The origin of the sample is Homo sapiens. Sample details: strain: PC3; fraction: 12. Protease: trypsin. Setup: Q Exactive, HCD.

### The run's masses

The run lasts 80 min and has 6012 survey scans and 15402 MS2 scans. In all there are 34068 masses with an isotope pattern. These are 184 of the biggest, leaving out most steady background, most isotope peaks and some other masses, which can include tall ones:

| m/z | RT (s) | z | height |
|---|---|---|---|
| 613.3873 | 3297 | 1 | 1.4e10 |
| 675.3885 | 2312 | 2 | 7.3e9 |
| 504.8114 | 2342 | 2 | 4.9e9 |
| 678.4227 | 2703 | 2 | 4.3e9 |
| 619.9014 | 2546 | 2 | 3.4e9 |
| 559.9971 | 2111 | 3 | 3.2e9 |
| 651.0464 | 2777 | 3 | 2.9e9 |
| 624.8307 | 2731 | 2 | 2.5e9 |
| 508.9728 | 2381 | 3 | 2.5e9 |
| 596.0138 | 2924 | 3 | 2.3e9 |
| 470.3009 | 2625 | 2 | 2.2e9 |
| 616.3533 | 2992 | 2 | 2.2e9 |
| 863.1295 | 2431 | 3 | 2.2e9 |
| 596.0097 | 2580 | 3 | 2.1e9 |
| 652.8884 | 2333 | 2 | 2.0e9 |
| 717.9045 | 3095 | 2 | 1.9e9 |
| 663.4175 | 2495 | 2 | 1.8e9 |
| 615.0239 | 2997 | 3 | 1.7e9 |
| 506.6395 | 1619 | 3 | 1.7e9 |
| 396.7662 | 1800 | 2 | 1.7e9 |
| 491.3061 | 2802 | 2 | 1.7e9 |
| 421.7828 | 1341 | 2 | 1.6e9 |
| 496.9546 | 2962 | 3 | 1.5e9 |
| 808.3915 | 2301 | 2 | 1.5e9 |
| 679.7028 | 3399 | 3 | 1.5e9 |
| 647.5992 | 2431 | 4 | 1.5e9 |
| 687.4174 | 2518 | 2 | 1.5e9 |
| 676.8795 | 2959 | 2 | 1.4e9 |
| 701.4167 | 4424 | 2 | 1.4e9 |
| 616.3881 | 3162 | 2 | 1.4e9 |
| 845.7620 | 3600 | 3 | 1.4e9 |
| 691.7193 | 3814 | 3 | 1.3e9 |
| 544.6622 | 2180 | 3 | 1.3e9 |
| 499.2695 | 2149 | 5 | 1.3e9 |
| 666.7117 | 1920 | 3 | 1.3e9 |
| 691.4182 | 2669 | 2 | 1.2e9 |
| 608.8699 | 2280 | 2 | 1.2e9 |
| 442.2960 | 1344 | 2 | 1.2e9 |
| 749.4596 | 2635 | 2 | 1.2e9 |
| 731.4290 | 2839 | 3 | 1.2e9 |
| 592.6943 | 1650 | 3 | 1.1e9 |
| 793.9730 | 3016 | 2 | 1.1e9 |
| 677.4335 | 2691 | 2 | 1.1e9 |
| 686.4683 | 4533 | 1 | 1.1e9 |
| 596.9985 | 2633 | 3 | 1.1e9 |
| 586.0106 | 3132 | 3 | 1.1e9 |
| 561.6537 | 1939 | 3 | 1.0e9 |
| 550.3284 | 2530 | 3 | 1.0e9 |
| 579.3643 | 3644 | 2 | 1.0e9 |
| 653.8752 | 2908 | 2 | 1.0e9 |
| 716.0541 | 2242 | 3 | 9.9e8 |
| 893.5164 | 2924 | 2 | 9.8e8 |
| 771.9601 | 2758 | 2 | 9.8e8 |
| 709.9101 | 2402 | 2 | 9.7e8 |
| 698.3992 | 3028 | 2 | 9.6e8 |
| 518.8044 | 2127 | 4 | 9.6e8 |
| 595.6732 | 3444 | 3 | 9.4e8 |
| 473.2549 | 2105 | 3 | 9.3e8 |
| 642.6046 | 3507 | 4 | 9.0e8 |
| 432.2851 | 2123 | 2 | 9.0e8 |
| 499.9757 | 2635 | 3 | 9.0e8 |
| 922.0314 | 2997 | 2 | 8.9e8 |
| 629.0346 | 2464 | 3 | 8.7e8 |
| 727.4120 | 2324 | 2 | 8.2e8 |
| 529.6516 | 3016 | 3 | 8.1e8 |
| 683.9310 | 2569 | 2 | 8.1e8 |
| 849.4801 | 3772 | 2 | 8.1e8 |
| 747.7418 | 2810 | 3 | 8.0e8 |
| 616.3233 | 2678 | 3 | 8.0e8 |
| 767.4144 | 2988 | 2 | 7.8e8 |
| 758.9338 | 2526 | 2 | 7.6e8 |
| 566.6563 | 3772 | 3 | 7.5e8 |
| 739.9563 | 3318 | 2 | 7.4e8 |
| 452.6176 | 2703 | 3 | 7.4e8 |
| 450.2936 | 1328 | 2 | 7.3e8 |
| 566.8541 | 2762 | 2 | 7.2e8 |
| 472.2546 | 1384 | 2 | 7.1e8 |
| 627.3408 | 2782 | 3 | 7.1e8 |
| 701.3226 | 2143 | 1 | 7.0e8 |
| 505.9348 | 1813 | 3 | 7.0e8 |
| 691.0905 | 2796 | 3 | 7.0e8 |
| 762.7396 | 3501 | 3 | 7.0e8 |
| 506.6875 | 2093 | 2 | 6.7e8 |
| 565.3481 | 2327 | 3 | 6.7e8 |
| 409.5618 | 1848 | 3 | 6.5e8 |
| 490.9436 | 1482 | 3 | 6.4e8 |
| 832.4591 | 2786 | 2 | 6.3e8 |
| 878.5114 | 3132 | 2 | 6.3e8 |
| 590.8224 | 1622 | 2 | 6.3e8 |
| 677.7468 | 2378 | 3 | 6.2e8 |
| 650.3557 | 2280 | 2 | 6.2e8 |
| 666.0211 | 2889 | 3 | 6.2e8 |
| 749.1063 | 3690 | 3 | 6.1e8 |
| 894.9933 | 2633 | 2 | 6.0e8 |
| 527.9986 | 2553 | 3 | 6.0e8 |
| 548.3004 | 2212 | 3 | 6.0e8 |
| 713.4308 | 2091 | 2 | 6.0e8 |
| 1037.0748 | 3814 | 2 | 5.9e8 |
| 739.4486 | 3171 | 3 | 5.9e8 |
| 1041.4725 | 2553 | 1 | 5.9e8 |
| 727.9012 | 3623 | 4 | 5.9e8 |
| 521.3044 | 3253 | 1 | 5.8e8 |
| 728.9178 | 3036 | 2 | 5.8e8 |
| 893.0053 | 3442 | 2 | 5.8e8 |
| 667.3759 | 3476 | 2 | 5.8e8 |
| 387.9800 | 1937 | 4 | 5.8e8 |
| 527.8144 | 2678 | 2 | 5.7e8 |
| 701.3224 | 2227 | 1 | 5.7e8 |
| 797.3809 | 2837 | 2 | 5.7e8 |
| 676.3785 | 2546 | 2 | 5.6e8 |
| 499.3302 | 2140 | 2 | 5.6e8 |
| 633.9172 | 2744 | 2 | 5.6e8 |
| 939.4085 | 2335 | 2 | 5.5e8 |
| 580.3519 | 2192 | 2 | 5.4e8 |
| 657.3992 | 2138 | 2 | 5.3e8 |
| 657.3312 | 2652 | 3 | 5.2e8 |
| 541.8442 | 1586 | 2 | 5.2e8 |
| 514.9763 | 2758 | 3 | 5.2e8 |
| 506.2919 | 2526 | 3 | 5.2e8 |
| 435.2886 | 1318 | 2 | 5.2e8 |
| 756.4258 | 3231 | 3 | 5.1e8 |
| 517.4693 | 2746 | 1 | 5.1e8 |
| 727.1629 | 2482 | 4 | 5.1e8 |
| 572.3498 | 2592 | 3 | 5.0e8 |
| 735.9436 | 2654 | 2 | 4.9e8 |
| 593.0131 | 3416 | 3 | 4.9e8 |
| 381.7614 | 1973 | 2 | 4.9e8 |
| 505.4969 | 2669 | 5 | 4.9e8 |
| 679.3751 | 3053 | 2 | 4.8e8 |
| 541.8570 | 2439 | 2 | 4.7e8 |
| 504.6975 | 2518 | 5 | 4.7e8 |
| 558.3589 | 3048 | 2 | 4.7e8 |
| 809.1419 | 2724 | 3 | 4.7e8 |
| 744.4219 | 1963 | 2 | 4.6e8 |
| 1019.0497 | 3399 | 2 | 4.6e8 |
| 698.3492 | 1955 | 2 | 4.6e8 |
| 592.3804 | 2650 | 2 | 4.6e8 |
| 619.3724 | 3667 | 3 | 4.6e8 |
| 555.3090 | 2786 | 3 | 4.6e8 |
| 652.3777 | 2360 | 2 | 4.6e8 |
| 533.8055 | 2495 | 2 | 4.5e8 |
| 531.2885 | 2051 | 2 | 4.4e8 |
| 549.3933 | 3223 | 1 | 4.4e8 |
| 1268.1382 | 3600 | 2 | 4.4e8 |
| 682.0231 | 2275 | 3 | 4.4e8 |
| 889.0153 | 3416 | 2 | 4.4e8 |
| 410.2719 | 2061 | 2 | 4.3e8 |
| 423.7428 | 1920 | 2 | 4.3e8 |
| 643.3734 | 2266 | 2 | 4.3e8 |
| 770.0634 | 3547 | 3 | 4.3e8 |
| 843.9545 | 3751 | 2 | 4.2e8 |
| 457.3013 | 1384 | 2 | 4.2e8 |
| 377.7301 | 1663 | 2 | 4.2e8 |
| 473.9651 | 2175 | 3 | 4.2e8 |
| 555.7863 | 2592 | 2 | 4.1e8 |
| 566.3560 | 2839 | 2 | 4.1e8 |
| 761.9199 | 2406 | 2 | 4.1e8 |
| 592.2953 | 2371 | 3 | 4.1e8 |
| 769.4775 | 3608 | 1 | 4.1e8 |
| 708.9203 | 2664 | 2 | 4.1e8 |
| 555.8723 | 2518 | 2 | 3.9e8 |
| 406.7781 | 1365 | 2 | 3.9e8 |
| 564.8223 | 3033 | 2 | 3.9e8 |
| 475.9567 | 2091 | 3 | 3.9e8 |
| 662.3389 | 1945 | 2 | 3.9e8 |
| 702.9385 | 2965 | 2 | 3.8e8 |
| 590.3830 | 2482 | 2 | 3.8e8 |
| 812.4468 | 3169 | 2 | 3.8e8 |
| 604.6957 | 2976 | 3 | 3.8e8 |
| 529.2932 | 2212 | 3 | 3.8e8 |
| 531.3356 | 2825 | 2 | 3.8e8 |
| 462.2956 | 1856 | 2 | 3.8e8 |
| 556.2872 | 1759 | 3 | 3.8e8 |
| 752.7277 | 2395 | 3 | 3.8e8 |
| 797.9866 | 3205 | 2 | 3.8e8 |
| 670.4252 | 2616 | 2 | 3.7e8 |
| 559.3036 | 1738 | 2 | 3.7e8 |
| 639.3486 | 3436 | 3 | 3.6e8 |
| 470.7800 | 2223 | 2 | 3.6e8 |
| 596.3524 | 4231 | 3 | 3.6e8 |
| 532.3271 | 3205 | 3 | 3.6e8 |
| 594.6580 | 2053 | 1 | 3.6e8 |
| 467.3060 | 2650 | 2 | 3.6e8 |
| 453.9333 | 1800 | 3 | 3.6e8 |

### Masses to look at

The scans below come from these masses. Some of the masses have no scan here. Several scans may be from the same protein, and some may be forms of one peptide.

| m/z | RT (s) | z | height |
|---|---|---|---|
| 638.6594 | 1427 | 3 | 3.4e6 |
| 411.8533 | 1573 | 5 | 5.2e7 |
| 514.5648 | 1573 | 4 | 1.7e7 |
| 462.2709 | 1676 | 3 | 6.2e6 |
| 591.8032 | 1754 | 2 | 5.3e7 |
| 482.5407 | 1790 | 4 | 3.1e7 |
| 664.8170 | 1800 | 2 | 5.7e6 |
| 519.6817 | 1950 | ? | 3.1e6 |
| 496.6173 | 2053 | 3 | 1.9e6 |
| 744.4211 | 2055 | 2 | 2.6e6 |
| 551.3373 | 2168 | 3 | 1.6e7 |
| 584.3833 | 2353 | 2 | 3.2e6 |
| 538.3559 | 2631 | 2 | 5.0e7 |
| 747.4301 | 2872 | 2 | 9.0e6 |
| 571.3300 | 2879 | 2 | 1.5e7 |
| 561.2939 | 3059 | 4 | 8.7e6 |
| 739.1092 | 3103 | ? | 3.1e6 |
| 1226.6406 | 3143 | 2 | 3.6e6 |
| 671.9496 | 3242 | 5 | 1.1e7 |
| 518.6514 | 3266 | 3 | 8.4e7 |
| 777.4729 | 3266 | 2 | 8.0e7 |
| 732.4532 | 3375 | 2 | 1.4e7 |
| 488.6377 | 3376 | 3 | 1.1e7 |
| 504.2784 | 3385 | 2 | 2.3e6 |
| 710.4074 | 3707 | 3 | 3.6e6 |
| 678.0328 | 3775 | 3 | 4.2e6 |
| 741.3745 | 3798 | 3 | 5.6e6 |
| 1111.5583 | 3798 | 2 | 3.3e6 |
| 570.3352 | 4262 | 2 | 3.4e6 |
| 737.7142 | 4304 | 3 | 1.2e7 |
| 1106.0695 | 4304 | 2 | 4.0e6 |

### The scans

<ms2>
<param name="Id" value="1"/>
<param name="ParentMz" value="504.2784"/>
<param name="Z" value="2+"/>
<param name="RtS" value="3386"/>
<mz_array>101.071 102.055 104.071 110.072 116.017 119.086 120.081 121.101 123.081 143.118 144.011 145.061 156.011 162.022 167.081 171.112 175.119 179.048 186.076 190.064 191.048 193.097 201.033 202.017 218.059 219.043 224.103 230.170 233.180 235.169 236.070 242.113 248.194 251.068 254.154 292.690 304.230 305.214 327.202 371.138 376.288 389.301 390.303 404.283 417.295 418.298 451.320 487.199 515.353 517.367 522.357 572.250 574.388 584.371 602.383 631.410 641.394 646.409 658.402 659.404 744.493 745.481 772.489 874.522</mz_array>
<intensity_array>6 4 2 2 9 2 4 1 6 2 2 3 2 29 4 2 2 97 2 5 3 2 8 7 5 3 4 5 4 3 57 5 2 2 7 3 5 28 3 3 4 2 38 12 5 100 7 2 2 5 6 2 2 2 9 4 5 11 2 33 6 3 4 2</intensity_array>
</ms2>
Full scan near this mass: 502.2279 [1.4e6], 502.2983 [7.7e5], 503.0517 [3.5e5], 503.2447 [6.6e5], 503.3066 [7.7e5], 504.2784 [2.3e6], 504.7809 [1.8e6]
Labelled peaks:
418.298	b1
179.048	y1
236.070	y2
390.303	a1
659.404	b4
305.214	whole tag
602.383	b3
744.493	a5
218.059	y2-H2O
242.113	PSG internal
641.394	b4-H2O
224.103	PSG-H2O internal
772.489	b5
631.410	a4
145.061	SG internal
584.371	b3-H2O
143.118	GL-CO internal
574.388	a3
572.250	y6-H2O
171.112	GL internal
515.353	b2
Best match: (tmtpro)-LPSGLGC(cam), 99%
From: Bifunctional phosphoribosylaminoimidazole carboxylase/phosphoribosylaminoimidazole succinocarboxamide synthetase (PAICS, P22234)

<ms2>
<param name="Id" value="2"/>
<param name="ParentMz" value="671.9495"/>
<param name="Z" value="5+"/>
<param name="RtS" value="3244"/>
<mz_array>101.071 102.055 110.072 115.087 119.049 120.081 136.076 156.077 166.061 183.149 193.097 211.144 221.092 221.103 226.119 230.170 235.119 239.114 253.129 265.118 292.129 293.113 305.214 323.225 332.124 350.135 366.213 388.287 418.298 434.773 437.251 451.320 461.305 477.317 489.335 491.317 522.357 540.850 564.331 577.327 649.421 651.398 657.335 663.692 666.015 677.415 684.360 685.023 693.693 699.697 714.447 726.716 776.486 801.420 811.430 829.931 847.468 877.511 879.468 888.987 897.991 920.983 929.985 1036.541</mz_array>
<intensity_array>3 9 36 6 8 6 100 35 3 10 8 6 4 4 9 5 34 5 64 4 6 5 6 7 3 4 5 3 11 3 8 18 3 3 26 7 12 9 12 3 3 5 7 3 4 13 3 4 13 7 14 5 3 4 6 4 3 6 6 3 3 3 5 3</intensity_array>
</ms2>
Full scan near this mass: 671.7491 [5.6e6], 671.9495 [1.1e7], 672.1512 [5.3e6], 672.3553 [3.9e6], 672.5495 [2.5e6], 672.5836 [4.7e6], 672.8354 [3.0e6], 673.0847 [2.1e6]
Labelled peaks:
136.076	imm. Y
489.335	b2
714.447	b4
418.298	b1
102.055	imm. E
120.081	imm. F
305.214	whole tag
877.511	b5
685.023	y14(3+)
101.071	imm. Q
Best match: (tmtpro)-IAPQYYDM(ox)SNFPQC(cam)EAK(tmtpro)RQLDR via the M+1 peak, 35%; something unlisted, 65%
From: ATP-dependent RNA helicase DHX15 (DHX15, O43143), if the peptide is right

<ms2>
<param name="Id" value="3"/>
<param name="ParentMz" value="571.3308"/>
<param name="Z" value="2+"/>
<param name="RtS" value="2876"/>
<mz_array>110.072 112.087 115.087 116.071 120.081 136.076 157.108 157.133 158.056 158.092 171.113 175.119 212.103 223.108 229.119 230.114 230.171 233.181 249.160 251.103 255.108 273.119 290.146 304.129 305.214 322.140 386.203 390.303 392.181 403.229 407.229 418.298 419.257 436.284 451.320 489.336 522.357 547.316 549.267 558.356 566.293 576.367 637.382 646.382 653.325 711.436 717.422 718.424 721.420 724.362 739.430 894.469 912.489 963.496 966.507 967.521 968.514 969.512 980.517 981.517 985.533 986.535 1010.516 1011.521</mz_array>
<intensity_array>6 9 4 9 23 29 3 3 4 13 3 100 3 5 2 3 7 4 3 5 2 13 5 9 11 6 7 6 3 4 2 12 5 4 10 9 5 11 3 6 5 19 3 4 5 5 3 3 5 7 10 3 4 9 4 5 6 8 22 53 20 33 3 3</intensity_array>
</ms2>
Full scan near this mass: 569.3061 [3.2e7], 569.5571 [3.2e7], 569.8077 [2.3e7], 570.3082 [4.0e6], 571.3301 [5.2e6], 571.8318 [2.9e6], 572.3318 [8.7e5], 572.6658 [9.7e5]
Labelled peaks:
175.119	y1
136.076	imm. Y
576.367	b3
158.092	y1-NH3
273.119	y2-NH3
418.298	b1
305.214	whole tag
739.430	b4
112.087	imm. R-NH3
304.129	ASY-H2O internal
489.336	b2
724.362	y6
386.203	y3-NH3
390.303	a1
558.356	b3-H2O
322.140	ASY internal
711.436	a4
251.103	SY internal
290.146	y2
566.293	y4
653.325	y5
223.108	SY-CO internal
721.420	b4-H2O
403.229	y3
549.267	y4-NH3
392.181	YLD internal
157.108	y1-H2O
229.119	LD internal
Best match: (tmtpro)-LASYLDR, 99%
From: Keratin, type I cytoskeletal 18 (KRT18, P05783) (or a close relative)

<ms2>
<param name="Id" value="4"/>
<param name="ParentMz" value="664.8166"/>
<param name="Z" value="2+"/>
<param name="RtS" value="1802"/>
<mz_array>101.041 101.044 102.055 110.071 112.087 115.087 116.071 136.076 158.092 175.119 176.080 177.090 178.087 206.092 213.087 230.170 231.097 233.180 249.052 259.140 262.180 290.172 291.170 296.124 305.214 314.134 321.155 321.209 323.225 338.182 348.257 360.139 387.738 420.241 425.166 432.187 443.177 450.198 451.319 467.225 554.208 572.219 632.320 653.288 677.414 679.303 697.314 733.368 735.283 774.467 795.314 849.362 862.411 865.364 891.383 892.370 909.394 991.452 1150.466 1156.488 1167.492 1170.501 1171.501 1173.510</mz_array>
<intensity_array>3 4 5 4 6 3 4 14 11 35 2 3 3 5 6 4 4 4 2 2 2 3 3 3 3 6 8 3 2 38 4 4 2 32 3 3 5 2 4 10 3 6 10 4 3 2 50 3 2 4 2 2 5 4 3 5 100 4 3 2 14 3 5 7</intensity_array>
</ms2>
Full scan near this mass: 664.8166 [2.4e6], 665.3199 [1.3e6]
Labelled peaks:
909.394	y7
697.314	y5
338.182	y2
175.119	y1
420.241	b1
136.076	imm. Y
158.092	y1-NH3
632.320	b3
467.225	y3
321.155	y2-NH3
572.219	PDTEE internal
213.087	PD internal
314.134	PDT internal
112.087	imm. R-NH3
892.370	y7-NH3
443.177	PDTE internal
102.055	imm. E
862.411	b5
231.097	TE internal
360.139	TEE internal
991.452	b6
891.383	y7-H2O
296.124	PDT-H2O internal
305.214	whole tag
733.368	b4
679.303	y5-H2O
735.283	PDTEEY internal
795.314	y6-NH3
450.198	y3-NH3
Best match: (tmtpro)-DPDTEEYR, 99%
From: Nucleoprotein TPR (TPR, P12270)

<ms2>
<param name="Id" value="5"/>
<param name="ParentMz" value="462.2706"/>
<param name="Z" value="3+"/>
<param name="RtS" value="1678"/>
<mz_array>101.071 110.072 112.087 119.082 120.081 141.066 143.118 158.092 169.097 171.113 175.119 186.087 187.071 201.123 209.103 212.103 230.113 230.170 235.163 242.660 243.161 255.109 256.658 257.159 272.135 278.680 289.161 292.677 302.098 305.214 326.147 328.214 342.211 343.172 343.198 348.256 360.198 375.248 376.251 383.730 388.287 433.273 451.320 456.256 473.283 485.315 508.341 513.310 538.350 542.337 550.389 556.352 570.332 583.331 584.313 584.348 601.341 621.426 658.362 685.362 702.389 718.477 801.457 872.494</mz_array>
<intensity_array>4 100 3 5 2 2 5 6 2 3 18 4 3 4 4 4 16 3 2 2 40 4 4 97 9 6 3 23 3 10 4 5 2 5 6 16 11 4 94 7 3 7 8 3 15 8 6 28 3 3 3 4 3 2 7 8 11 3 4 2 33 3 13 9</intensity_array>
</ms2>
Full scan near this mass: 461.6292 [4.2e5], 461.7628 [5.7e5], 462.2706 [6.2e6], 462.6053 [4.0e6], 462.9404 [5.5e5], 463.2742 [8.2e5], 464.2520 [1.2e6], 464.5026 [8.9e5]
Labelled peaks:
110.072	imm. H
257.159	b2(2+)
376.251	b1
702.389	y6
513.310	b2
292.677	b3(2+)
175.119	y1
230.113	TQ internal
348.256	a1
473.283	y4
801.457	y7
601.341	y5
360.198	y3
305.214	whole tag
872.494	y8
272.135	y2-NH3
485.315	a2
584.348	b3
383.730	b5-H2O(2+)
584.313	y5-NH3
158.092	y1-NH3
343.198	TQL internal
343.172	y3-NH3
143.118	AV-CO internal
209.103	HA internal
101.071	imm. Q
212.103	TQ-H2O internal
201.123	VT internal
186.087	AN internal
556.352	a3
112.087	imm. R-NH3
456.256	y4-NH3
289.161	y2
171.113	AV internal
342.211	b4(2+)
685.362	y6-NH3
Best match: (tmtpro)-AHAVTQLANR, 99%
From: T-complex protein 1 subunit beta (CCT2, P78371)

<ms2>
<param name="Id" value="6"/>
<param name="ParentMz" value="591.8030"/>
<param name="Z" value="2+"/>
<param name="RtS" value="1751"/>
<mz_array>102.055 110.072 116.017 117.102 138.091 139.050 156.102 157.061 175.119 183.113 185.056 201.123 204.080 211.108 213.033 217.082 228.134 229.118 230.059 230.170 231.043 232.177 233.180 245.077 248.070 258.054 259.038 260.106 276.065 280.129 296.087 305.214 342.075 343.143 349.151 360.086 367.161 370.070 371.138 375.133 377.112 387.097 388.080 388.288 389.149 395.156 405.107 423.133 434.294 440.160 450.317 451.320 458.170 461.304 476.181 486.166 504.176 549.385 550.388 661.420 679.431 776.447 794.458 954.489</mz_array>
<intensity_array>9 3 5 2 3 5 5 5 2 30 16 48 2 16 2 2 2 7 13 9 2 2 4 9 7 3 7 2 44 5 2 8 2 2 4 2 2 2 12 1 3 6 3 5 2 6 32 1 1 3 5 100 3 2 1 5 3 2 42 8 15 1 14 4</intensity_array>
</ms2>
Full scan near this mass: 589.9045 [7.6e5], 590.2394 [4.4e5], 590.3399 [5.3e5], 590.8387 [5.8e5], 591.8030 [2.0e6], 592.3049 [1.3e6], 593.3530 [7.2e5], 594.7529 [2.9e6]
Labelled peaks:
451.320	y1
201.123	a2
276.065	C(cam)D internal
550.388	y2
405.107	C(cam)DE internal
211.108	b2-H2O
679.431	y3
794.458	y4
371.138	b3-H2O
102.055	a1
245.077	DE internal
305.214	whole tag
661.420	y3-H2O
229.118	b2
248.070	C(cam)D-CO internal
387.097	C(cam)DE-H2O internal
486.166	b4-H2O
954.489	y5
504.176	b4
217.082	DE-CO internal
260.106	VC(cam) internal
389.149	b3
476.181	a4
375.133	VC(cam)D internal
776.447	y4-H2O
434.294	y1-NH3
Best match: EVC(cam)DEVK(tmtpro), 98%
From: Serine hydroxymethyltransferase, mitochondrial (SHMT2, P34897)

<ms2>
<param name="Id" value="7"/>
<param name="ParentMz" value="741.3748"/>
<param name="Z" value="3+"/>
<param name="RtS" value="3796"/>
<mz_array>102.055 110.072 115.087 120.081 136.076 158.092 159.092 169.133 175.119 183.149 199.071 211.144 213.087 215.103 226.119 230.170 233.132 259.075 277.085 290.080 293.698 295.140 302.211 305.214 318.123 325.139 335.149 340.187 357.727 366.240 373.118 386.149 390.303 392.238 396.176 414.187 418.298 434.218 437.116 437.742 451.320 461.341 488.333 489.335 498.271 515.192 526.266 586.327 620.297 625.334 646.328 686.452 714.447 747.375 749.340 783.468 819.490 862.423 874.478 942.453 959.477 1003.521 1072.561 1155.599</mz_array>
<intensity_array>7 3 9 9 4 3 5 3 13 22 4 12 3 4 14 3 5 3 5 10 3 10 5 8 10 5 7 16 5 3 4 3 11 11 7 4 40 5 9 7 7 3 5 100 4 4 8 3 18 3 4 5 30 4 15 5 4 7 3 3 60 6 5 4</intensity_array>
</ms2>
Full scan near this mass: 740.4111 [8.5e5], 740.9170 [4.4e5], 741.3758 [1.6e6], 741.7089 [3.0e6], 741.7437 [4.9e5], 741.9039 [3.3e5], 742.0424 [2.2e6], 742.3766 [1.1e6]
Labelled peaks:
489.335	b2
959.477	y7
418.298	b1
714.447	b4
183.149	IP-CO internal
620.297	y4
340.187	PIE internal
749.340	y5
226.119	PQ internal
175.119	y1
211.144	IP internal
390.303	a1
290.080	C(cam)E internal
318.123	y2-NH3
437.116	C(cam)EM(ox) internal
305.214	whole tag
526.266	PIEW internal
862.423	y6
335.149	y2
102.055	imm. E
1003.521	b6
1072.561	y8
686.452	a4
434.218	y3
159.092	imm. W
277.085	EM(ox) internal
515.192	PQC(cam)E internal
1155.599	y9-CH4SO
874.478	b5
942.453	y7-NH3
158.092	y1-NH3
386.149	PQC(cam) internal
625.334	PIEWV internal
259.075	EM(ox)-H2O internal
461.341	a2
Best match: (tmtpro)-IAPQC(cam)EM(ox)IPIEWVC(cam)R, 99%
From: Bifunctional phosphoribosylaminoimidazole carboxylase/phosphoribosylaminoimidazole succinocarboxamide synthetase (PAICS, P22234)

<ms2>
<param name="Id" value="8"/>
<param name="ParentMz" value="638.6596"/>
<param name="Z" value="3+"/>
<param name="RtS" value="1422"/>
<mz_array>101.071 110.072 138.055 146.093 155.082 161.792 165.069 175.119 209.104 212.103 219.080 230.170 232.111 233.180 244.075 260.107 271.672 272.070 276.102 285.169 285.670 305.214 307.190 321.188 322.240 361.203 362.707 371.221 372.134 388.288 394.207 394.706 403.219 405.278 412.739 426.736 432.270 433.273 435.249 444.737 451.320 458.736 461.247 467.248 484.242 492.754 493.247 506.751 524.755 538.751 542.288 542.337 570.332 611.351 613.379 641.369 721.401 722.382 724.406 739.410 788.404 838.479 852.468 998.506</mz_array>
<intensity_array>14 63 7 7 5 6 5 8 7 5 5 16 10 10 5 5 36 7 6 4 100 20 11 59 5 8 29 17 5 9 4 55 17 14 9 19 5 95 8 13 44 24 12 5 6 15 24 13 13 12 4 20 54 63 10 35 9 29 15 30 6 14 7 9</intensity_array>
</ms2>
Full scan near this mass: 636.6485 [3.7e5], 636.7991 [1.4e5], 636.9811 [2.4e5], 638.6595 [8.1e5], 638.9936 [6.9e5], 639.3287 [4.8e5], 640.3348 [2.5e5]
Labelled peaks:
285.670	b2(2+)
433.273	b1
110.072	imm. H
611.351	y2
321.188	b3(2+)
394.706	b4(2+)
570.332	b2
451.320	y1
641.369	b3
739.410	y3
722.382	y3-NH3
458.736	b5(2+)
542.337	a2
305.214	whole tag
724.406	b4-CH4SO
405.278	a1
101.071	imm. Q
838.479	y4
538.751	b6(2+)
613.379	a3
232.111	C(cam)V-CO internal
721.401	y3-H2O
998.506	y5
209.104	HA internal
852.468	b5-CH4SO
788.404	b4
276.102	M(ox)Q internal
219.080	AM(ox) internal
260.107	C(cam)V internal
Best match: (tmtpro)-QHAM(ox)QC(cam)VQC(cam)K(tmtpro), 99%
From: Four and a half LIM domains protein 2 (FHL2, Q14192)

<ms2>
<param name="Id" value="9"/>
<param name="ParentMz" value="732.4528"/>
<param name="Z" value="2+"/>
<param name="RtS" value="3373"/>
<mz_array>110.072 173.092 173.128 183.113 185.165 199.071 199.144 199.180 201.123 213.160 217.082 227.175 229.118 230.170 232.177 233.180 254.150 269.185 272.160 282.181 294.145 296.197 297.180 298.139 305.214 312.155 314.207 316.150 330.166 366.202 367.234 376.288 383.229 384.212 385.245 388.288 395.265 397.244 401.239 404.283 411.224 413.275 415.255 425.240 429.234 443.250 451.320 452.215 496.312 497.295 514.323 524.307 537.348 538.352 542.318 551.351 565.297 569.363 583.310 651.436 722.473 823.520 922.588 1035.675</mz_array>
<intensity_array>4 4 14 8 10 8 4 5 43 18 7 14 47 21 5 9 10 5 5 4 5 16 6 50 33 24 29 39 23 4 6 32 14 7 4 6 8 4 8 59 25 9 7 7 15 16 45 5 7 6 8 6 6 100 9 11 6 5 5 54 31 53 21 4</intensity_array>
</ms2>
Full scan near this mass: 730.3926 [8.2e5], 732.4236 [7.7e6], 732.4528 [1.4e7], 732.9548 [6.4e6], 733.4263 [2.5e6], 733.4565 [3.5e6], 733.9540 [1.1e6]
Labelled peaks:
538.352	y2
651.436	y3
823.520	y5
298.139	b3-H2O
229.118	b2
451.320	y1
201.123	a2
316.150	b3
305.214	whole tag
722.473	y4
314.207	SLL internal
411.224	b4-H2O
312.155	ESL-H2O internal
330.166	ESL internal
922.588	y6
213.160	LV internal
443.250	ESLL internal
296.197	SLL-H2O internal
429.234	b4
227.175	LL internal
185.165	LV-CO internal
254.150	VTA-H2O internal
542.318	b5
413.275	SLLV internal
514.323	a5
199.071	ES-H2O internal
401.239	a4
217.082	ES internal
524.307	b5-H2O
199.180	LL-CO internal
272.160	VTA internal
385.245	LVTA internal
173.092	TA internal
1035.675	y7
Best match: VESLLVTAISK(tmtpro), 99%
From: ATP-dependent RNA helicase DHX15 (DHX15, O43143)

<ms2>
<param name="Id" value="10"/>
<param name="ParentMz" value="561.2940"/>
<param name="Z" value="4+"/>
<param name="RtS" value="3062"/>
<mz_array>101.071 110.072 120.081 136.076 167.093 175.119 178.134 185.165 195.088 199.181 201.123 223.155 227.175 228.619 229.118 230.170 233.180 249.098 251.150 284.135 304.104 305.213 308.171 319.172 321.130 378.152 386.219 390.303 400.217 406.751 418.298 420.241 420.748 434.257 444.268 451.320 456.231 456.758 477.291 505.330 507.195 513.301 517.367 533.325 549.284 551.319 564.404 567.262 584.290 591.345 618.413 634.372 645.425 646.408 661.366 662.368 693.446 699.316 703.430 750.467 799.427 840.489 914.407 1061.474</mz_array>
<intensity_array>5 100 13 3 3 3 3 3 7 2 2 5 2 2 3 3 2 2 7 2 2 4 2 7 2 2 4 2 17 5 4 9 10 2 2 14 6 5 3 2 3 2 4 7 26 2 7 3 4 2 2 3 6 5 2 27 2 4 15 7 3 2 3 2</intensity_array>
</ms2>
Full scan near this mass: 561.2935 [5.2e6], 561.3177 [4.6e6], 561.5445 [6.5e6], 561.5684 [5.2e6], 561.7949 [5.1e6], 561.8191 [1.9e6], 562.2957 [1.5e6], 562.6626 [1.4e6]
Labelled peaks:
110.072	imm. H
703.430	b4
120.081	imm. F
420.748	b5(2+)
420.241	b1
533.325	b2
319.172	y3
195.088	GH internal
251.150	HI internal
456.231	y4
646.408	b3
223.155	HI-CO internal
101.071	imm. Q
584.290	y5
699.316	y6
305.213	whole tag
229.118	VE internal
167.093	GH-CO internal
567.262	y5-NH3
477.291	b6(2+)
175.119	y1
914.407	y8
591.345	b8(2+)
228.619	y4(2+)
505.330	a2
201.123	VE-CO internal
227.175	LI internal
199.181	LI-CO internal
308.171	IGH internal
1061.474	y9
284.135	y5-NH3(2+)
618.413	a3
840.489	b5
Best match: (tmtpro)-DLIGHIVEFSQDQHGSR, 99%
From: Pumilio homolog 2 (PUM2, Q8TB72)

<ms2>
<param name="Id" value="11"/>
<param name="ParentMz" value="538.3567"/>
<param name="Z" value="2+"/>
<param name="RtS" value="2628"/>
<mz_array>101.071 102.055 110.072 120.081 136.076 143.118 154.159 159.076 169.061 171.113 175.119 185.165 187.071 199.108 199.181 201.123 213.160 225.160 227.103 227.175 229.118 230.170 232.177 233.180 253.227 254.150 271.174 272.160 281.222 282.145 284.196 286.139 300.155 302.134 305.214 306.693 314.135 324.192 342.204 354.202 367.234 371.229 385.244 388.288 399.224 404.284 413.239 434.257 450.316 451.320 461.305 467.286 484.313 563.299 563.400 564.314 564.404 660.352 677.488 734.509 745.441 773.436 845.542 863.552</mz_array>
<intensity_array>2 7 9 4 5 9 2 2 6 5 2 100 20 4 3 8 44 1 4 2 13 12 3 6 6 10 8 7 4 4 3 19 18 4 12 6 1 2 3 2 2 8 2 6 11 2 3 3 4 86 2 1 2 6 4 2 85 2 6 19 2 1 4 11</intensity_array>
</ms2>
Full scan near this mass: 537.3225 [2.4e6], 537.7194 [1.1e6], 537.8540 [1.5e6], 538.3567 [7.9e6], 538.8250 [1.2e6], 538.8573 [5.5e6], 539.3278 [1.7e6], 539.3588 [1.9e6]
Labelled peaks:
185.165	a2
451.320	y1
564.404	y2
213.160	b2
187.071	EG internal
286.139	VEG internal
734.509	y4
300.155	EGI internal
229.118	VE internal
305.214	whole tag
399.224	b4
863.552	y5
143.118	GI-CO internal
201.123	VE-CO internal
371.229	a4
102.055	imm. E
677.488	y3
169.061	EG-H2O internal
171.113	GI internal
845.542	y5-H2O
282.145	EGI-H2O internal
199.181	IL-CO internal
284.196	GIL internal
413.239	EGIL internal
342.204	b3
227.175	IL internal
159.076	EG-CO internal
324.192	b3-H2O
Best match: IVEGILK(tmtpro), 98%
From: Elongin-B (ELOB, Q15370)

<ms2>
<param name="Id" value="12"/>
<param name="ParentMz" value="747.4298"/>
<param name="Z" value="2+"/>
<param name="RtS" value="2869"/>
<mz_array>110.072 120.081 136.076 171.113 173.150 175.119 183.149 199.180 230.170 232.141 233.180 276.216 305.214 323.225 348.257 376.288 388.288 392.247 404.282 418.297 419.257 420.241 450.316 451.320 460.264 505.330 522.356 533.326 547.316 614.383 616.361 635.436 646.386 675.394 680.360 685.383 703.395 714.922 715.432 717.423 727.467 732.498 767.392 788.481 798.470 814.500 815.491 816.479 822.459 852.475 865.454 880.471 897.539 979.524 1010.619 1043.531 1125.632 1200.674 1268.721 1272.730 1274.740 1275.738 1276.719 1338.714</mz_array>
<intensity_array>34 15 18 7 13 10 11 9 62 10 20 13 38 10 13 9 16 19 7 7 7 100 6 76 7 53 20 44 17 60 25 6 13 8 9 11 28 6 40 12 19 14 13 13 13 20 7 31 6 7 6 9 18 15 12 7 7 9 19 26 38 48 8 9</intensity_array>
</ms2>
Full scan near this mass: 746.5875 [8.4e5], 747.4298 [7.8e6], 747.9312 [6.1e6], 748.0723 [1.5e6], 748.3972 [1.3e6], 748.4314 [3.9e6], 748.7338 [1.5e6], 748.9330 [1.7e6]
Labelled peaks:
420.241	b1
451.320	y1
614.383	y2
505.330	a2
533.326	b2
715.432	parent-CH4SO(2+)
305.214	whole tag
816.479	b5-CH4SO
703.395	b4-CH4SO
616.361	b3-CH4SO
814.500	y4
727.467	y3
392.247	a1
897.539	y5-CH4SO
136.076	imm. Y
767.392	b4
1010.619	y6-CH4SO
680.360	b3
880.471	b5
852.475	a5
1043.531	b6
Best match: (tmtpro)-DIM(ox)SIYK(tmtpro), 99%
From: Ubiquitin-conjugating enzyme E2 Z (UBE2Z, Q9H832)

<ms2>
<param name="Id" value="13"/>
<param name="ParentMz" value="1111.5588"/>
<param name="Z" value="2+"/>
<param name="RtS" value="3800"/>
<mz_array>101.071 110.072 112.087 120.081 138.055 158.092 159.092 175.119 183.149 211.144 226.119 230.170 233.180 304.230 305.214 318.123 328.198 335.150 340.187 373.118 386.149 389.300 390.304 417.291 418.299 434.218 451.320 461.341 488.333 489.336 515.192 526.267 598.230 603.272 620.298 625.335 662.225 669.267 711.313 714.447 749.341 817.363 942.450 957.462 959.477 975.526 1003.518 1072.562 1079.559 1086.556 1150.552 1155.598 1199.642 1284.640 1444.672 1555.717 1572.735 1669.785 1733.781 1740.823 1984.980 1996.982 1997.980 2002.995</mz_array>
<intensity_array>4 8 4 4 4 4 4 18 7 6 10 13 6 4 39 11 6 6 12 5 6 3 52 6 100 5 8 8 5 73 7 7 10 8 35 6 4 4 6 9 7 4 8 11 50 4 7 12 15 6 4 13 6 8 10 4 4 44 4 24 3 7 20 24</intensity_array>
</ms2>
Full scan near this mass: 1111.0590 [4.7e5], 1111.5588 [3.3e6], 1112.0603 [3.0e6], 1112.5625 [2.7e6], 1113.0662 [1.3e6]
Same neutral mass as scan 7, in a different charge state and at about the same time. Shared peaks include that scan's b6, y1, y2, y3, y4, y5, y7 and y8.
Labelled peaks:
418.299	b1
489.336	b2
390.304	a1
959.477	y7
1669.785	y13-CH4SO
305.214	whole tag
620.298	y4
1740.823	y14-CH4SO
175.119	y1
1079.559	parent-CH4SO(2+)
1155.598	y9-CH4SO
340.187	PIE internal
1072.562	y8
318.123	y2-NH3
1444.672	y11-CH4SO
226.119	PQ internal
714.447	b4
603.272	y4-NH3
1284.640	y10-CH4SO
461.341	a2
942.450	y7-NH3
749.341	y5
526.267	PIEW internal
515.192	PQC(cam)E internal
1003.518	b6
183.149	IP-CO internal
1199.642	b8-CH4SO
211.144	IP internal
625.335	PIEWV internal
1086.556	b7-CH4SO
386.149	PQC(cam) internal
335.150	y2
434.218	y3
1150.552	b7
112.087	imm. R-NH3
1733.781	y13
1572.735	y12-CH4SO
662.225	PQC(cam)EM(ox) internal
158.092	y1-NH3
101.071	imm. Q
159.092	imm. W
975.526	a6
Best match: (tmtpro)-IAPQC(cam)EM(ox)IPIEWVC(cam)R, 99%
From: Bifunctional phosphoribosylaminoimidazole carboxylase/phosphoribosylaminoimidazole succinocarboxamide synthetase (PAICS, P22234)

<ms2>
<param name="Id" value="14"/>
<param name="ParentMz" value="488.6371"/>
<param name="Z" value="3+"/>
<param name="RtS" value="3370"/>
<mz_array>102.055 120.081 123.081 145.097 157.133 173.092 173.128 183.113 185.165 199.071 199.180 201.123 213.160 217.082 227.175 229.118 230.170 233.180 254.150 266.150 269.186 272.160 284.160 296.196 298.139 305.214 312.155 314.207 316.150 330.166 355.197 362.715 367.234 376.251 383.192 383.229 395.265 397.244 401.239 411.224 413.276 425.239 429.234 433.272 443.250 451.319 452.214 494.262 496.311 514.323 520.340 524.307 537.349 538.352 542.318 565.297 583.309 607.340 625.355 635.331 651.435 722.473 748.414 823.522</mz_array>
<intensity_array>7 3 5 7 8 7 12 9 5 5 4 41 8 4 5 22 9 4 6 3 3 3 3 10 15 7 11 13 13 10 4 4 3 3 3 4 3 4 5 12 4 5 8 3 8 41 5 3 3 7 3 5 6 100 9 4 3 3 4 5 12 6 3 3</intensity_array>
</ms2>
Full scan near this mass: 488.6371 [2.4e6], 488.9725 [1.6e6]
The same neutral mass as scan 9, at another charge and at about the same time. Recurring here: scan 9's b3, b4, b5, y1, y2, y3, y4 and y5.
Labelled peaks:
538.352	y2
451.319	y1
201.123	a2
229.118	b2
298.139	b3-H2O
314.207	SLL internal
316.150	b3
651.435	y3
411.224	b4-H2O
312.155	ESL-H2O internal
296.196	SLL-H2O internal
330.166	ESL internal
542.318	b5
429.234	b4
443.250	ESLL internal
213.160	LV internal
305.214	whole tag
102.055	imm. E
514.323	a5
173.092	TA internal
145.097	TA-CO internal
254.150	VTA-H2O internal
722.473	y4
199.071	ES-H2O internal
185.165	LV-CO internal
524.307	b5-H2O
401.239	a4
227.175	LL internal
413.276	SLLV internal
217.082	ES internal
199.180	LL-CO internal
272.160	VTA internal
823.522	y5
520.340	y2-H2O
Best match: VESLLVTAISK(tmtpro), 99%
From: ATP-dependent RNA helicase DHX15 (DHX15, O43143)

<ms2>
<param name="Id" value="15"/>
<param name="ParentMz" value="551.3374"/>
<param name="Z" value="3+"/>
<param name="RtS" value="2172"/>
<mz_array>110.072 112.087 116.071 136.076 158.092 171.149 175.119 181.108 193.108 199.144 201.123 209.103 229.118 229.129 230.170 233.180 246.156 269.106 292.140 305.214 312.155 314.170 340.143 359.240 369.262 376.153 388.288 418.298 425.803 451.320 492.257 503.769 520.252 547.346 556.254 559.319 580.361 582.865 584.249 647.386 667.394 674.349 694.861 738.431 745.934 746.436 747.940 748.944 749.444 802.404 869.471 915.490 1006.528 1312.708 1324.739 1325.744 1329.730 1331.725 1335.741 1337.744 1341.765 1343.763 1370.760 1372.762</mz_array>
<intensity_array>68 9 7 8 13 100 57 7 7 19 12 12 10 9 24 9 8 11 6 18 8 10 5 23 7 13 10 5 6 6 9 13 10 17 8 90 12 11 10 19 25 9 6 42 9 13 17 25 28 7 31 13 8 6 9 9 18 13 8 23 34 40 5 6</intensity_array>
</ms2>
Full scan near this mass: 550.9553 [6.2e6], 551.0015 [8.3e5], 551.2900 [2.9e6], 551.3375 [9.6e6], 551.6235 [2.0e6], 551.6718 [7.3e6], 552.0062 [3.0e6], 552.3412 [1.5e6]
Labelled peaks:
559.319	y5
175.119	y1
359.240	y3
647.386	b6(2+)
305.214	whole tag
547.346	b4(2+)
915.490	y8
158.092	y1-NH3
582.865	b5(2+)
314.170	AEI internal
229.129	y2-NH3
674.349	y6
112.087	imm. R-NH3
246.156	y2
369.262	b1(2+)
802.404	y7
425.803	b2(2+)
Best match: (tmtpro)-K(tmtpro)LQDAEIAR, 99%
From: Protein S100-A6 (S100A6, P06703)

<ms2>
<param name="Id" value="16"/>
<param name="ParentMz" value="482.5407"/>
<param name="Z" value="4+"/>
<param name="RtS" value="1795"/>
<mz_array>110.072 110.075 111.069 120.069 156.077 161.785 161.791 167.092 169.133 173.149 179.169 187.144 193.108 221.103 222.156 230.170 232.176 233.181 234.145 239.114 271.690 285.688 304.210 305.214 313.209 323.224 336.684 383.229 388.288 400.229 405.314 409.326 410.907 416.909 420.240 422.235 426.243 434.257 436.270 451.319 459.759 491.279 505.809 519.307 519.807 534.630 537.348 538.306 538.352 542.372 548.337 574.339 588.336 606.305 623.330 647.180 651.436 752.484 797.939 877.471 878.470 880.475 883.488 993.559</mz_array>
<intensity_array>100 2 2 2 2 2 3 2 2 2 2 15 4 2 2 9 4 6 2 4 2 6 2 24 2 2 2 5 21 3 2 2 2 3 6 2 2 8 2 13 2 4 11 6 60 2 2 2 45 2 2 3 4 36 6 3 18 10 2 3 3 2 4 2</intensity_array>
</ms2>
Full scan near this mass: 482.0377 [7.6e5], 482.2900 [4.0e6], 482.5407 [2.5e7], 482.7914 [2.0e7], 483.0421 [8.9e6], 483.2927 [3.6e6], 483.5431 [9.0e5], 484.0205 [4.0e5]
Labelled peaks:
110.072	imm. H
519.807	b4(2+)
538.352	y2
606.305	b3
305.214	whole tag
651.436	y3
451.319	y1
752.484	y4
434.257	b1
239.114	HT internal
491.279	b2
588.336	b5(2+)
221.103	HT-H2O internal
426.243	b6(3+)
548.337	DK(tmtpro) internal
436.270	y5-H2O(2+)
Best match: (tmtpro)-EGDK(tmtpro)HTLSK(tmtpro), 99%
From: Protein S100-A6 (S100A6, P06703)

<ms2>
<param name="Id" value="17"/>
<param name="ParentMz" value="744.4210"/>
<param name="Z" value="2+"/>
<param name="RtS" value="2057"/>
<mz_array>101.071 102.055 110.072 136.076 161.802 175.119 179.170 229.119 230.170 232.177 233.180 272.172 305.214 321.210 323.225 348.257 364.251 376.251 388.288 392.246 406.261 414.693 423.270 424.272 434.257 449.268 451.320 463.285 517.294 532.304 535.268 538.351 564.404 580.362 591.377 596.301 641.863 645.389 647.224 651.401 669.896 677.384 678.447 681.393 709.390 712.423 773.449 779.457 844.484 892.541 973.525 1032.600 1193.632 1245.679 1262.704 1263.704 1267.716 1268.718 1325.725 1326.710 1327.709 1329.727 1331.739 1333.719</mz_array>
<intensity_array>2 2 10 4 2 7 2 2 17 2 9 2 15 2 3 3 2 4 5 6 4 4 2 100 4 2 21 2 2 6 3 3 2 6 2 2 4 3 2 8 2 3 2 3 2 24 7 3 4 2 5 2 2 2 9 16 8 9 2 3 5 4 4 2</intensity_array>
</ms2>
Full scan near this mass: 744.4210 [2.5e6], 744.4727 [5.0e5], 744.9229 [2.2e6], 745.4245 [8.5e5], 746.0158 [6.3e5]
Labelled peaks:
712.423	parent-CH4SO(2+)
451.320	y1
305.214	whole tag
651.401	y3
773.449	b5-CH4SO
580.362	y2
392.246	b1
532.304	b3-CH4SO
973.525	b7-CH4SO
844.484	b6-CH4SO
645.389	b4-CH4SO
681.393	a4
779.457	y4
364.251	a1
101.071	imm. Q
709.390	b4
449.268	b2
596.301	b3
1032.600	y7-CH4SO
102.055	imm. E
892.541	y5
Best match: (tmtpro)-SGM(ox)LQAEK(tmtpro), 90%
From: Nucleoprotein TPR (TPR, P12270)

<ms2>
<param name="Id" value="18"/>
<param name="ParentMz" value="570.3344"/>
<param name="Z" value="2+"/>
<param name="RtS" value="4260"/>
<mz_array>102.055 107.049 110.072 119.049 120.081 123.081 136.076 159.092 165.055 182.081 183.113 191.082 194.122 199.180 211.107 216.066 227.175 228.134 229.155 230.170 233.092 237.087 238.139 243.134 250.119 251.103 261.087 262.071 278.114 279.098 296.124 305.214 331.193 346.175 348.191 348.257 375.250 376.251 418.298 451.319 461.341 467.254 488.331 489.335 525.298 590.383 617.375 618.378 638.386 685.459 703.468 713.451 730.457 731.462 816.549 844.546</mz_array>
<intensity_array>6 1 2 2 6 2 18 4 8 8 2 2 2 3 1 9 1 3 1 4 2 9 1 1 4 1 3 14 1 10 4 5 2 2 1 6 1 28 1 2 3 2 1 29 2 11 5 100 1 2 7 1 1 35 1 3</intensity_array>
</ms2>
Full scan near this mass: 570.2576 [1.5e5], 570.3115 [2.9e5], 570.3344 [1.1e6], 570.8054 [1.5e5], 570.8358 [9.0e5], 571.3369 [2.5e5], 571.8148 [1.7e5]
Labelled peaks:
618.378	b3
731.462	b4
489.335	b2
376.251	b1
136.076	imm. Y
590.383	a3
279.098	y2-NH3
182.081	y1
703.468	a4
348.257	a1
102.055	imm. E
305.214	whole tag
296.124	y2
228.134	LN internal
461.341	a2
844.546	b5
199.180	LL-CO internal
278.114	y2-H2O
243.134	LE internal
816.549	a5
227.175	LL internal
713.451	b4-H2O
Best match: (tmtpro)-ALELLNY, 99%
From: ATP-dependent RNA helicase DHX15 (DHX15, O43143)

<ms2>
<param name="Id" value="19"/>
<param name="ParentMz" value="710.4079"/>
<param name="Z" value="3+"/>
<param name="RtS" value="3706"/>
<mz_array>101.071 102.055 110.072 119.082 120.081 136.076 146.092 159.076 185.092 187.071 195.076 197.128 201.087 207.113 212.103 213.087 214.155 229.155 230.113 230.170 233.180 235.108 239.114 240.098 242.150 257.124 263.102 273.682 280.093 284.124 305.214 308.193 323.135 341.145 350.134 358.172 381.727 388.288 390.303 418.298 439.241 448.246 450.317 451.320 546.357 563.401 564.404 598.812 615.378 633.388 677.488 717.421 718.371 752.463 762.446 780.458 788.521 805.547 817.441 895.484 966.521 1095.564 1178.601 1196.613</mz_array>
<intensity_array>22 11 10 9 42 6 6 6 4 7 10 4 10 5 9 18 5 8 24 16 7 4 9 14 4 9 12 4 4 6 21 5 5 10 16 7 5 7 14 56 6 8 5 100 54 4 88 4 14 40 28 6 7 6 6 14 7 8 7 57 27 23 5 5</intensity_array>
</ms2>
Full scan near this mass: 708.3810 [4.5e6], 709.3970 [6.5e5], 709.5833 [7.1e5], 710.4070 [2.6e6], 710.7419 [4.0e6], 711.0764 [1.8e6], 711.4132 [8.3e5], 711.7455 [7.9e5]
Labelled peaks:
451.320	y1
564.404	y2
895.484	b5
418.298	b1
546.357	b2
120.081	imm. F
633.388	b3
677.488	y3
966.521	b6
230.113	TQ internal
1095.564	b7
101.071	imm. Q
305.214	whole tag
350.134	SFD internal
615.378	b3-H2O
780.458	b4
390.303	a1
263.102	FD internal
102.055	imm. E
201.087	AE internal
212.103	TQ-H2O internal
257.124	QQ internal
805.547	y4
358.172	TQQ internal
187.071	DA internal
788.521	y4-NH3
752.463	a4
762.446	b4-H2O
159.076	DA-CO internal
214.155	QL-CO internal
1196.613	b8
1178.601	b8-H2O
207.113	SF-CO internal
235.108	SF internal
242.150	QL internal
Best match: (tmtpro)-IQSFDAETQQLLK(tmtpro), 99%
From: MIF4G domain-containing protein (MIF4GD, A9UHW6)

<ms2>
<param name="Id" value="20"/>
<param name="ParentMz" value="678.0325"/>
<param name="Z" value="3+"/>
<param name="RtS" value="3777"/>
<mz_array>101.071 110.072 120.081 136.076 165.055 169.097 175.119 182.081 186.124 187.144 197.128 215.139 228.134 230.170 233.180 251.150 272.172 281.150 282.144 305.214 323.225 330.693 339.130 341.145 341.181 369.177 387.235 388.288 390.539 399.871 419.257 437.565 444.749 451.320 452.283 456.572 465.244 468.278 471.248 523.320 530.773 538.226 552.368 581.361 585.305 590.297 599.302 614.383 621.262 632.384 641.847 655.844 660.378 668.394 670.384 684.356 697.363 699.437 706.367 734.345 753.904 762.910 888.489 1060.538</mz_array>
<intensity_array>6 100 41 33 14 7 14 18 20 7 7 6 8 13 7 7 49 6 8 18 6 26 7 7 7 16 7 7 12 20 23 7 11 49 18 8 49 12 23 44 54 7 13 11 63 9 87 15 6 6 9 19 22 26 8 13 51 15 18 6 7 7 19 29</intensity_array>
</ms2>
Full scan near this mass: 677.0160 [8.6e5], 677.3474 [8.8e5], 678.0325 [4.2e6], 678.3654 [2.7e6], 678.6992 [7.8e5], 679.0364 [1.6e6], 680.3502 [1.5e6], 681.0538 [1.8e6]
Labelled peaks:
110.072	imm. H
599.302	b8(2+)
530.773	b7(2+)
697.363	b10-H2O(2+)
523.320	b2
120.081	imm. F
136.076	imm. Y
1060.538	b7
330.693	b3(2+)
660.378	b3
655.844	b9(2+)
888.489	b5
452.283	b1
305.214	whole tag
182.081	y1
706.367	b10(2+)
444.749	b5(2+)
590.297	b8-H2O(2+)
228.134	LN internal
251.150	HI internal
762.910	b11(2+)
187.144	LT-CO internal
753.904	b11-H2O(2+)
197.128	LT-H2O internal
387.235	b4(2+)
215.139	LT internal
281.150	y2
632.384	a3
Best match: (tmtpro)-FAHIDGDHLTLLNVY, 99%
From: ATP-dependent RNA helicase DHX15 (DHX15, O43143)

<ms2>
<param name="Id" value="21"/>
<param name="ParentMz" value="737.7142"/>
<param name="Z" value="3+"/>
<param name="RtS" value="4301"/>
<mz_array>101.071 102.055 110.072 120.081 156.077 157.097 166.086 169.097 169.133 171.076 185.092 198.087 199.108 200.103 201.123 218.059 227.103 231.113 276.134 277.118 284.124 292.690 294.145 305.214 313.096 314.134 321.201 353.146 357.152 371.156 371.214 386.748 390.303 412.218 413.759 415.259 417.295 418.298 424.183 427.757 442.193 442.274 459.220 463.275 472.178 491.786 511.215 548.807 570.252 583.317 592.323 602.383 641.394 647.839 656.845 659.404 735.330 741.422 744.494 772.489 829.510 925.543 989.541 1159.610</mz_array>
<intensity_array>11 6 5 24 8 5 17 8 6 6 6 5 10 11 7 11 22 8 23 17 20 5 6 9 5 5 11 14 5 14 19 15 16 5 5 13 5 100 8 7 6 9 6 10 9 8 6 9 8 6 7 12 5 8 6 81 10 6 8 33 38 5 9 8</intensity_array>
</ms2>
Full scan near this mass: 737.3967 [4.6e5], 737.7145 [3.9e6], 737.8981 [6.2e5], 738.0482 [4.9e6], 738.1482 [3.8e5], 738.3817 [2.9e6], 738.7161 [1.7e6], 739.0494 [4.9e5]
Compared with scan 1, the neutral mass is about 1203.58 Da heavier. The peaks in common include scan 1's b1, b3, b4 and b5.
Labelled peaks:
418.298	b1
659.404	b4
829.510	b6
772.489	b5
120.081	imm. F
276.134	y2-H2O
227.103	PE internal
284.124	PEG internal
166.086	y1
277.118	y2-NH3
390.303	a1
371.156	SPEG internal
602.383	b3
200.103	AQ internal
218.059	GC(cam) internal
101.071	imm. Q
199.108	PE-CO internal
735.330	y7
305.214	whole tag
989.541	b7
1159.610	b9-H2O
570.252	PEGSAQ internal
744.494	a5
201.123	TV internal
185.092	PS internal
102.055	imm. E
442.193	PEGSA internal
294.145	y2
641.394	b4-H2O
314.134	SPE internal
412.218	PSGLG internal
157.097	PS-CO internal
Best match: (tmtpro)-LPSGLGC(cam)STVLSPEGSAQF, 99%
From: Bifunctional phosphoribosylaminoimidazole carboxylase/phosphoribosylaminoimidazole succinocarboxamide synthetase (PAICS, P22234)

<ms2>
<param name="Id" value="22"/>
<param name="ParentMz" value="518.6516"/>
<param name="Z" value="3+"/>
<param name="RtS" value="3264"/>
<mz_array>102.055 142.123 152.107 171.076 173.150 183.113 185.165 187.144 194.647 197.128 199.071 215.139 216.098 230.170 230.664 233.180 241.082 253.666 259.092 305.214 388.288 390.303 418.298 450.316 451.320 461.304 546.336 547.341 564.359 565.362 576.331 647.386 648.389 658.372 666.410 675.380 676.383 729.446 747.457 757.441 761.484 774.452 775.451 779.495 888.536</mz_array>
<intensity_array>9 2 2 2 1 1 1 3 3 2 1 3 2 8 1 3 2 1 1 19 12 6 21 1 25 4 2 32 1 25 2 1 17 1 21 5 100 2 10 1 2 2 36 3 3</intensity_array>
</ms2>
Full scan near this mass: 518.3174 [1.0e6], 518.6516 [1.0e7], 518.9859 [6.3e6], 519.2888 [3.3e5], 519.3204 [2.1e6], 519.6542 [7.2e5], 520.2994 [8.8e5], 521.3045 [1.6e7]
Labelled peaks:
676.383	b3
775.451	b4
547.341	b2
451.320	y1
565.362	y2
418.298	b1
666.410	y3
305.214	whole tag
648.389	a3
747.457	a4
102.055	imm. E
390.303	a1
215.139	LT internal
187.144	LT-CO internal
888.536	b5
779.495	y4
216.098	TN internal
241.082	EE-H2O internal
197.128	LT-H2O internal
761.484	y4-H2O
757.441	b4-H2O
658.372	b3-H2O
259.092	EE internal
Best match: (tmtpro)-LEEVLTNK(tmtpro), 99%
From: Glutathione S-transferase omega-1 (GSTO1, P78417)

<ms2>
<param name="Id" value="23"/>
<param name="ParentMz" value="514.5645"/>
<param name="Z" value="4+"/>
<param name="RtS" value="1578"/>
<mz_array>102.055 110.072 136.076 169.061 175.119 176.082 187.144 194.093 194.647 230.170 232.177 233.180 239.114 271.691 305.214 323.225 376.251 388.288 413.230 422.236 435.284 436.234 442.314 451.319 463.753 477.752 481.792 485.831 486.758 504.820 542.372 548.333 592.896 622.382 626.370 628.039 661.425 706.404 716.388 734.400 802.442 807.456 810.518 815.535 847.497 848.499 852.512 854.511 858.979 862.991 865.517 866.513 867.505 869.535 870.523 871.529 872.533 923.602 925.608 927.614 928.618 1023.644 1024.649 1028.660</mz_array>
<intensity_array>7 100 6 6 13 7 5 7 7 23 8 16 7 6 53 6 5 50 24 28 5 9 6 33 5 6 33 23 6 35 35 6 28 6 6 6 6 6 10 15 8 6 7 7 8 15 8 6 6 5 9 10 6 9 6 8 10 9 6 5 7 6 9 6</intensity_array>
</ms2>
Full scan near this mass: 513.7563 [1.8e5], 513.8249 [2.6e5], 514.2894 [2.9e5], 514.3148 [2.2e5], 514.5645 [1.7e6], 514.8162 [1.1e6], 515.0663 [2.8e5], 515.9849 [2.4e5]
Labelled peaks:
110.072	imm. H
305.214	whole tag
542.372	y4(2+)
451.319	y1
592.896	y5(2+)
485.831	y3(2+)
734.400	b4
716.388	b4-H2O
436.234	b5(2+)
102.055	a1
477.752	b6-H2O(2+)
442.314	y2(2+)
169.061	b2-H2O
486.758	b6(2+)
661.425	y6(2+)
706.404	a4
Best match: EGDK(tmtpro)HTLSK(tmtpro)K(tmtpro), 99%
From: Protein S100-A6 (S100A6, P06703)

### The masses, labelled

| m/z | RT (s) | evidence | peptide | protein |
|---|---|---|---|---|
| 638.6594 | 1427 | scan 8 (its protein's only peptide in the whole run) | (tmtpro)-QHAM(ox)QC(cam)VQC(cam)K(tmtpro) | FHL2 (rests on one peptide) |
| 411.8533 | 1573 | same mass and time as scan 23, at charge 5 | EGDK(tmtpro)HTLSK(tmtpro)K(tmtpro) | S100A6 |
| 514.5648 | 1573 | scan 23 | EGDK(tmtpro)HTLSK(tmtpro)K(tmtpro) | S100A6 |
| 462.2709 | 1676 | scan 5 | (tmtpro)-AHAVTQLANR | CCT2 |
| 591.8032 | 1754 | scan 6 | EVC(cam)DEVK(tmtpro) | SHMT2 |
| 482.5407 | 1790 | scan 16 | (tmtpro)-EGDK(tmtpro)HTLSK(tmtpro) | S100A6 |
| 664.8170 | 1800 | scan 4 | (tmtpro)-DPDTEEYR | TPR |
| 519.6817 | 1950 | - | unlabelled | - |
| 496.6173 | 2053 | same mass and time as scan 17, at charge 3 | (tmtpro)-SGM(ox)LQAEK(tmtpro) | TPR |
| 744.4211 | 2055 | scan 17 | (tmtpro)-SGM(ox)LQAEK(tmtpro) | TPR |
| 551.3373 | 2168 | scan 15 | (tmtpro)-K(tmtpro)LQDAEIAR | S100A6 |
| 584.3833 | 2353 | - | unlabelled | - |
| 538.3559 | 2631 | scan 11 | IVEGILK(tmtpro) | ELOB |
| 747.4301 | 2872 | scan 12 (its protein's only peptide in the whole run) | (tmtpro)-DIM(ox)SIYK(tmtpro) | UBE2Z (rests on one peptide) |
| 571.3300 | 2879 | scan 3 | (tmtpro)-LASYLDR | KRT18 (or a close relative) |
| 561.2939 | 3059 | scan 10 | (tmtpro)-DLIGHIVEFSQDQHGSR | PUM2 |
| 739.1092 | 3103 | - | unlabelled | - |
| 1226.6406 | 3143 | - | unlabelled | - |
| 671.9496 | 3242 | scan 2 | (tmtpro)-IAPQYYDM(ox)SNFPQC(cam)EAK(tmtpro)RQLDR via the M+1 peak (only a guess) | DHX15, if the peptide is right |
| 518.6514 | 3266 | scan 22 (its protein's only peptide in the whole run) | (tmtpro)-LEEVLTNK(tmtpro) | GSTO1 (rests on one peptide) |
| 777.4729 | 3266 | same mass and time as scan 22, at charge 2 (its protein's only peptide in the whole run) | (tmtpro)-LEEVLTNK(tmtpro) | GSTO1 (rests on one peptide) |
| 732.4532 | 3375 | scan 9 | VESLLVTAISK(tmtpro) | DHX15 |
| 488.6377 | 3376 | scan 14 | VESLLVTAISK(tmtpro) | DHX15 |
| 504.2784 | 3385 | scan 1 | (tmtpro)-LPSGLGC(cam) | PAICS |
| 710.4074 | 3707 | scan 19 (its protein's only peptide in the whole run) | (tmtpro)-IQSFDAETQQLLK(tmtpro) | MIF4GD (rests on one peptide) |
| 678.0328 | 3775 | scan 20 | (tmtpro)-FAHIDGDHLTLLNVY | DHX15 |
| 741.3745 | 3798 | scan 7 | (tmtpro)-IAPQC(cam)EM(ox)IPIEWVC(cam)R | PAICS |
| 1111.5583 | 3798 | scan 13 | (tmtpro)-IAPQC(cam)EM(ox)IPIEWVC(cam)R | PAICS |
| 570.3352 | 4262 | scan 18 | (tmtpro)-ALELLNY | DHX15 |
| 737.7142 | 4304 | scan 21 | (tmtpro)-LPSGLGC(cam)STVLSPEGSAQF | PAICS |
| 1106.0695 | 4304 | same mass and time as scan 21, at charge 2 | (tmtpro)-LPSGLGC(cam)STVLSPEGSAQF | PAICS |

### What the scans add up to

- Scans 1, 7, 13 and 21: 3 peptides of Bifunctional phosphoribosylaminoimidazole carboxylase/phosphoribosylaminoimidazole succinocarboxamide synthetase (PAICS, P22234). These scans cover residues 87-101 and 368-386 of its 425 residues.
- Scans 4 and 17: 2 peptides of Nucleoprotein TPR (TPR, P12270). These scans cover residues 1318-1325 and 1348-1355 of its 2363 residues.
- Scans 9, 14, 18 and 20: 3 peptides of ATP-dependent RNA helicase DHX15 (DHX15, O43143). These scans cover residues 453-463, 539-545 and 617-631 of its 795 residues. Scan 2 may belong here too.
- Scans 15, 16 and 23: 3 peptides of Protein S100-A6 (S100A6, P06703). These scans cover residues 23-32 and 47-55 of its 90 residues.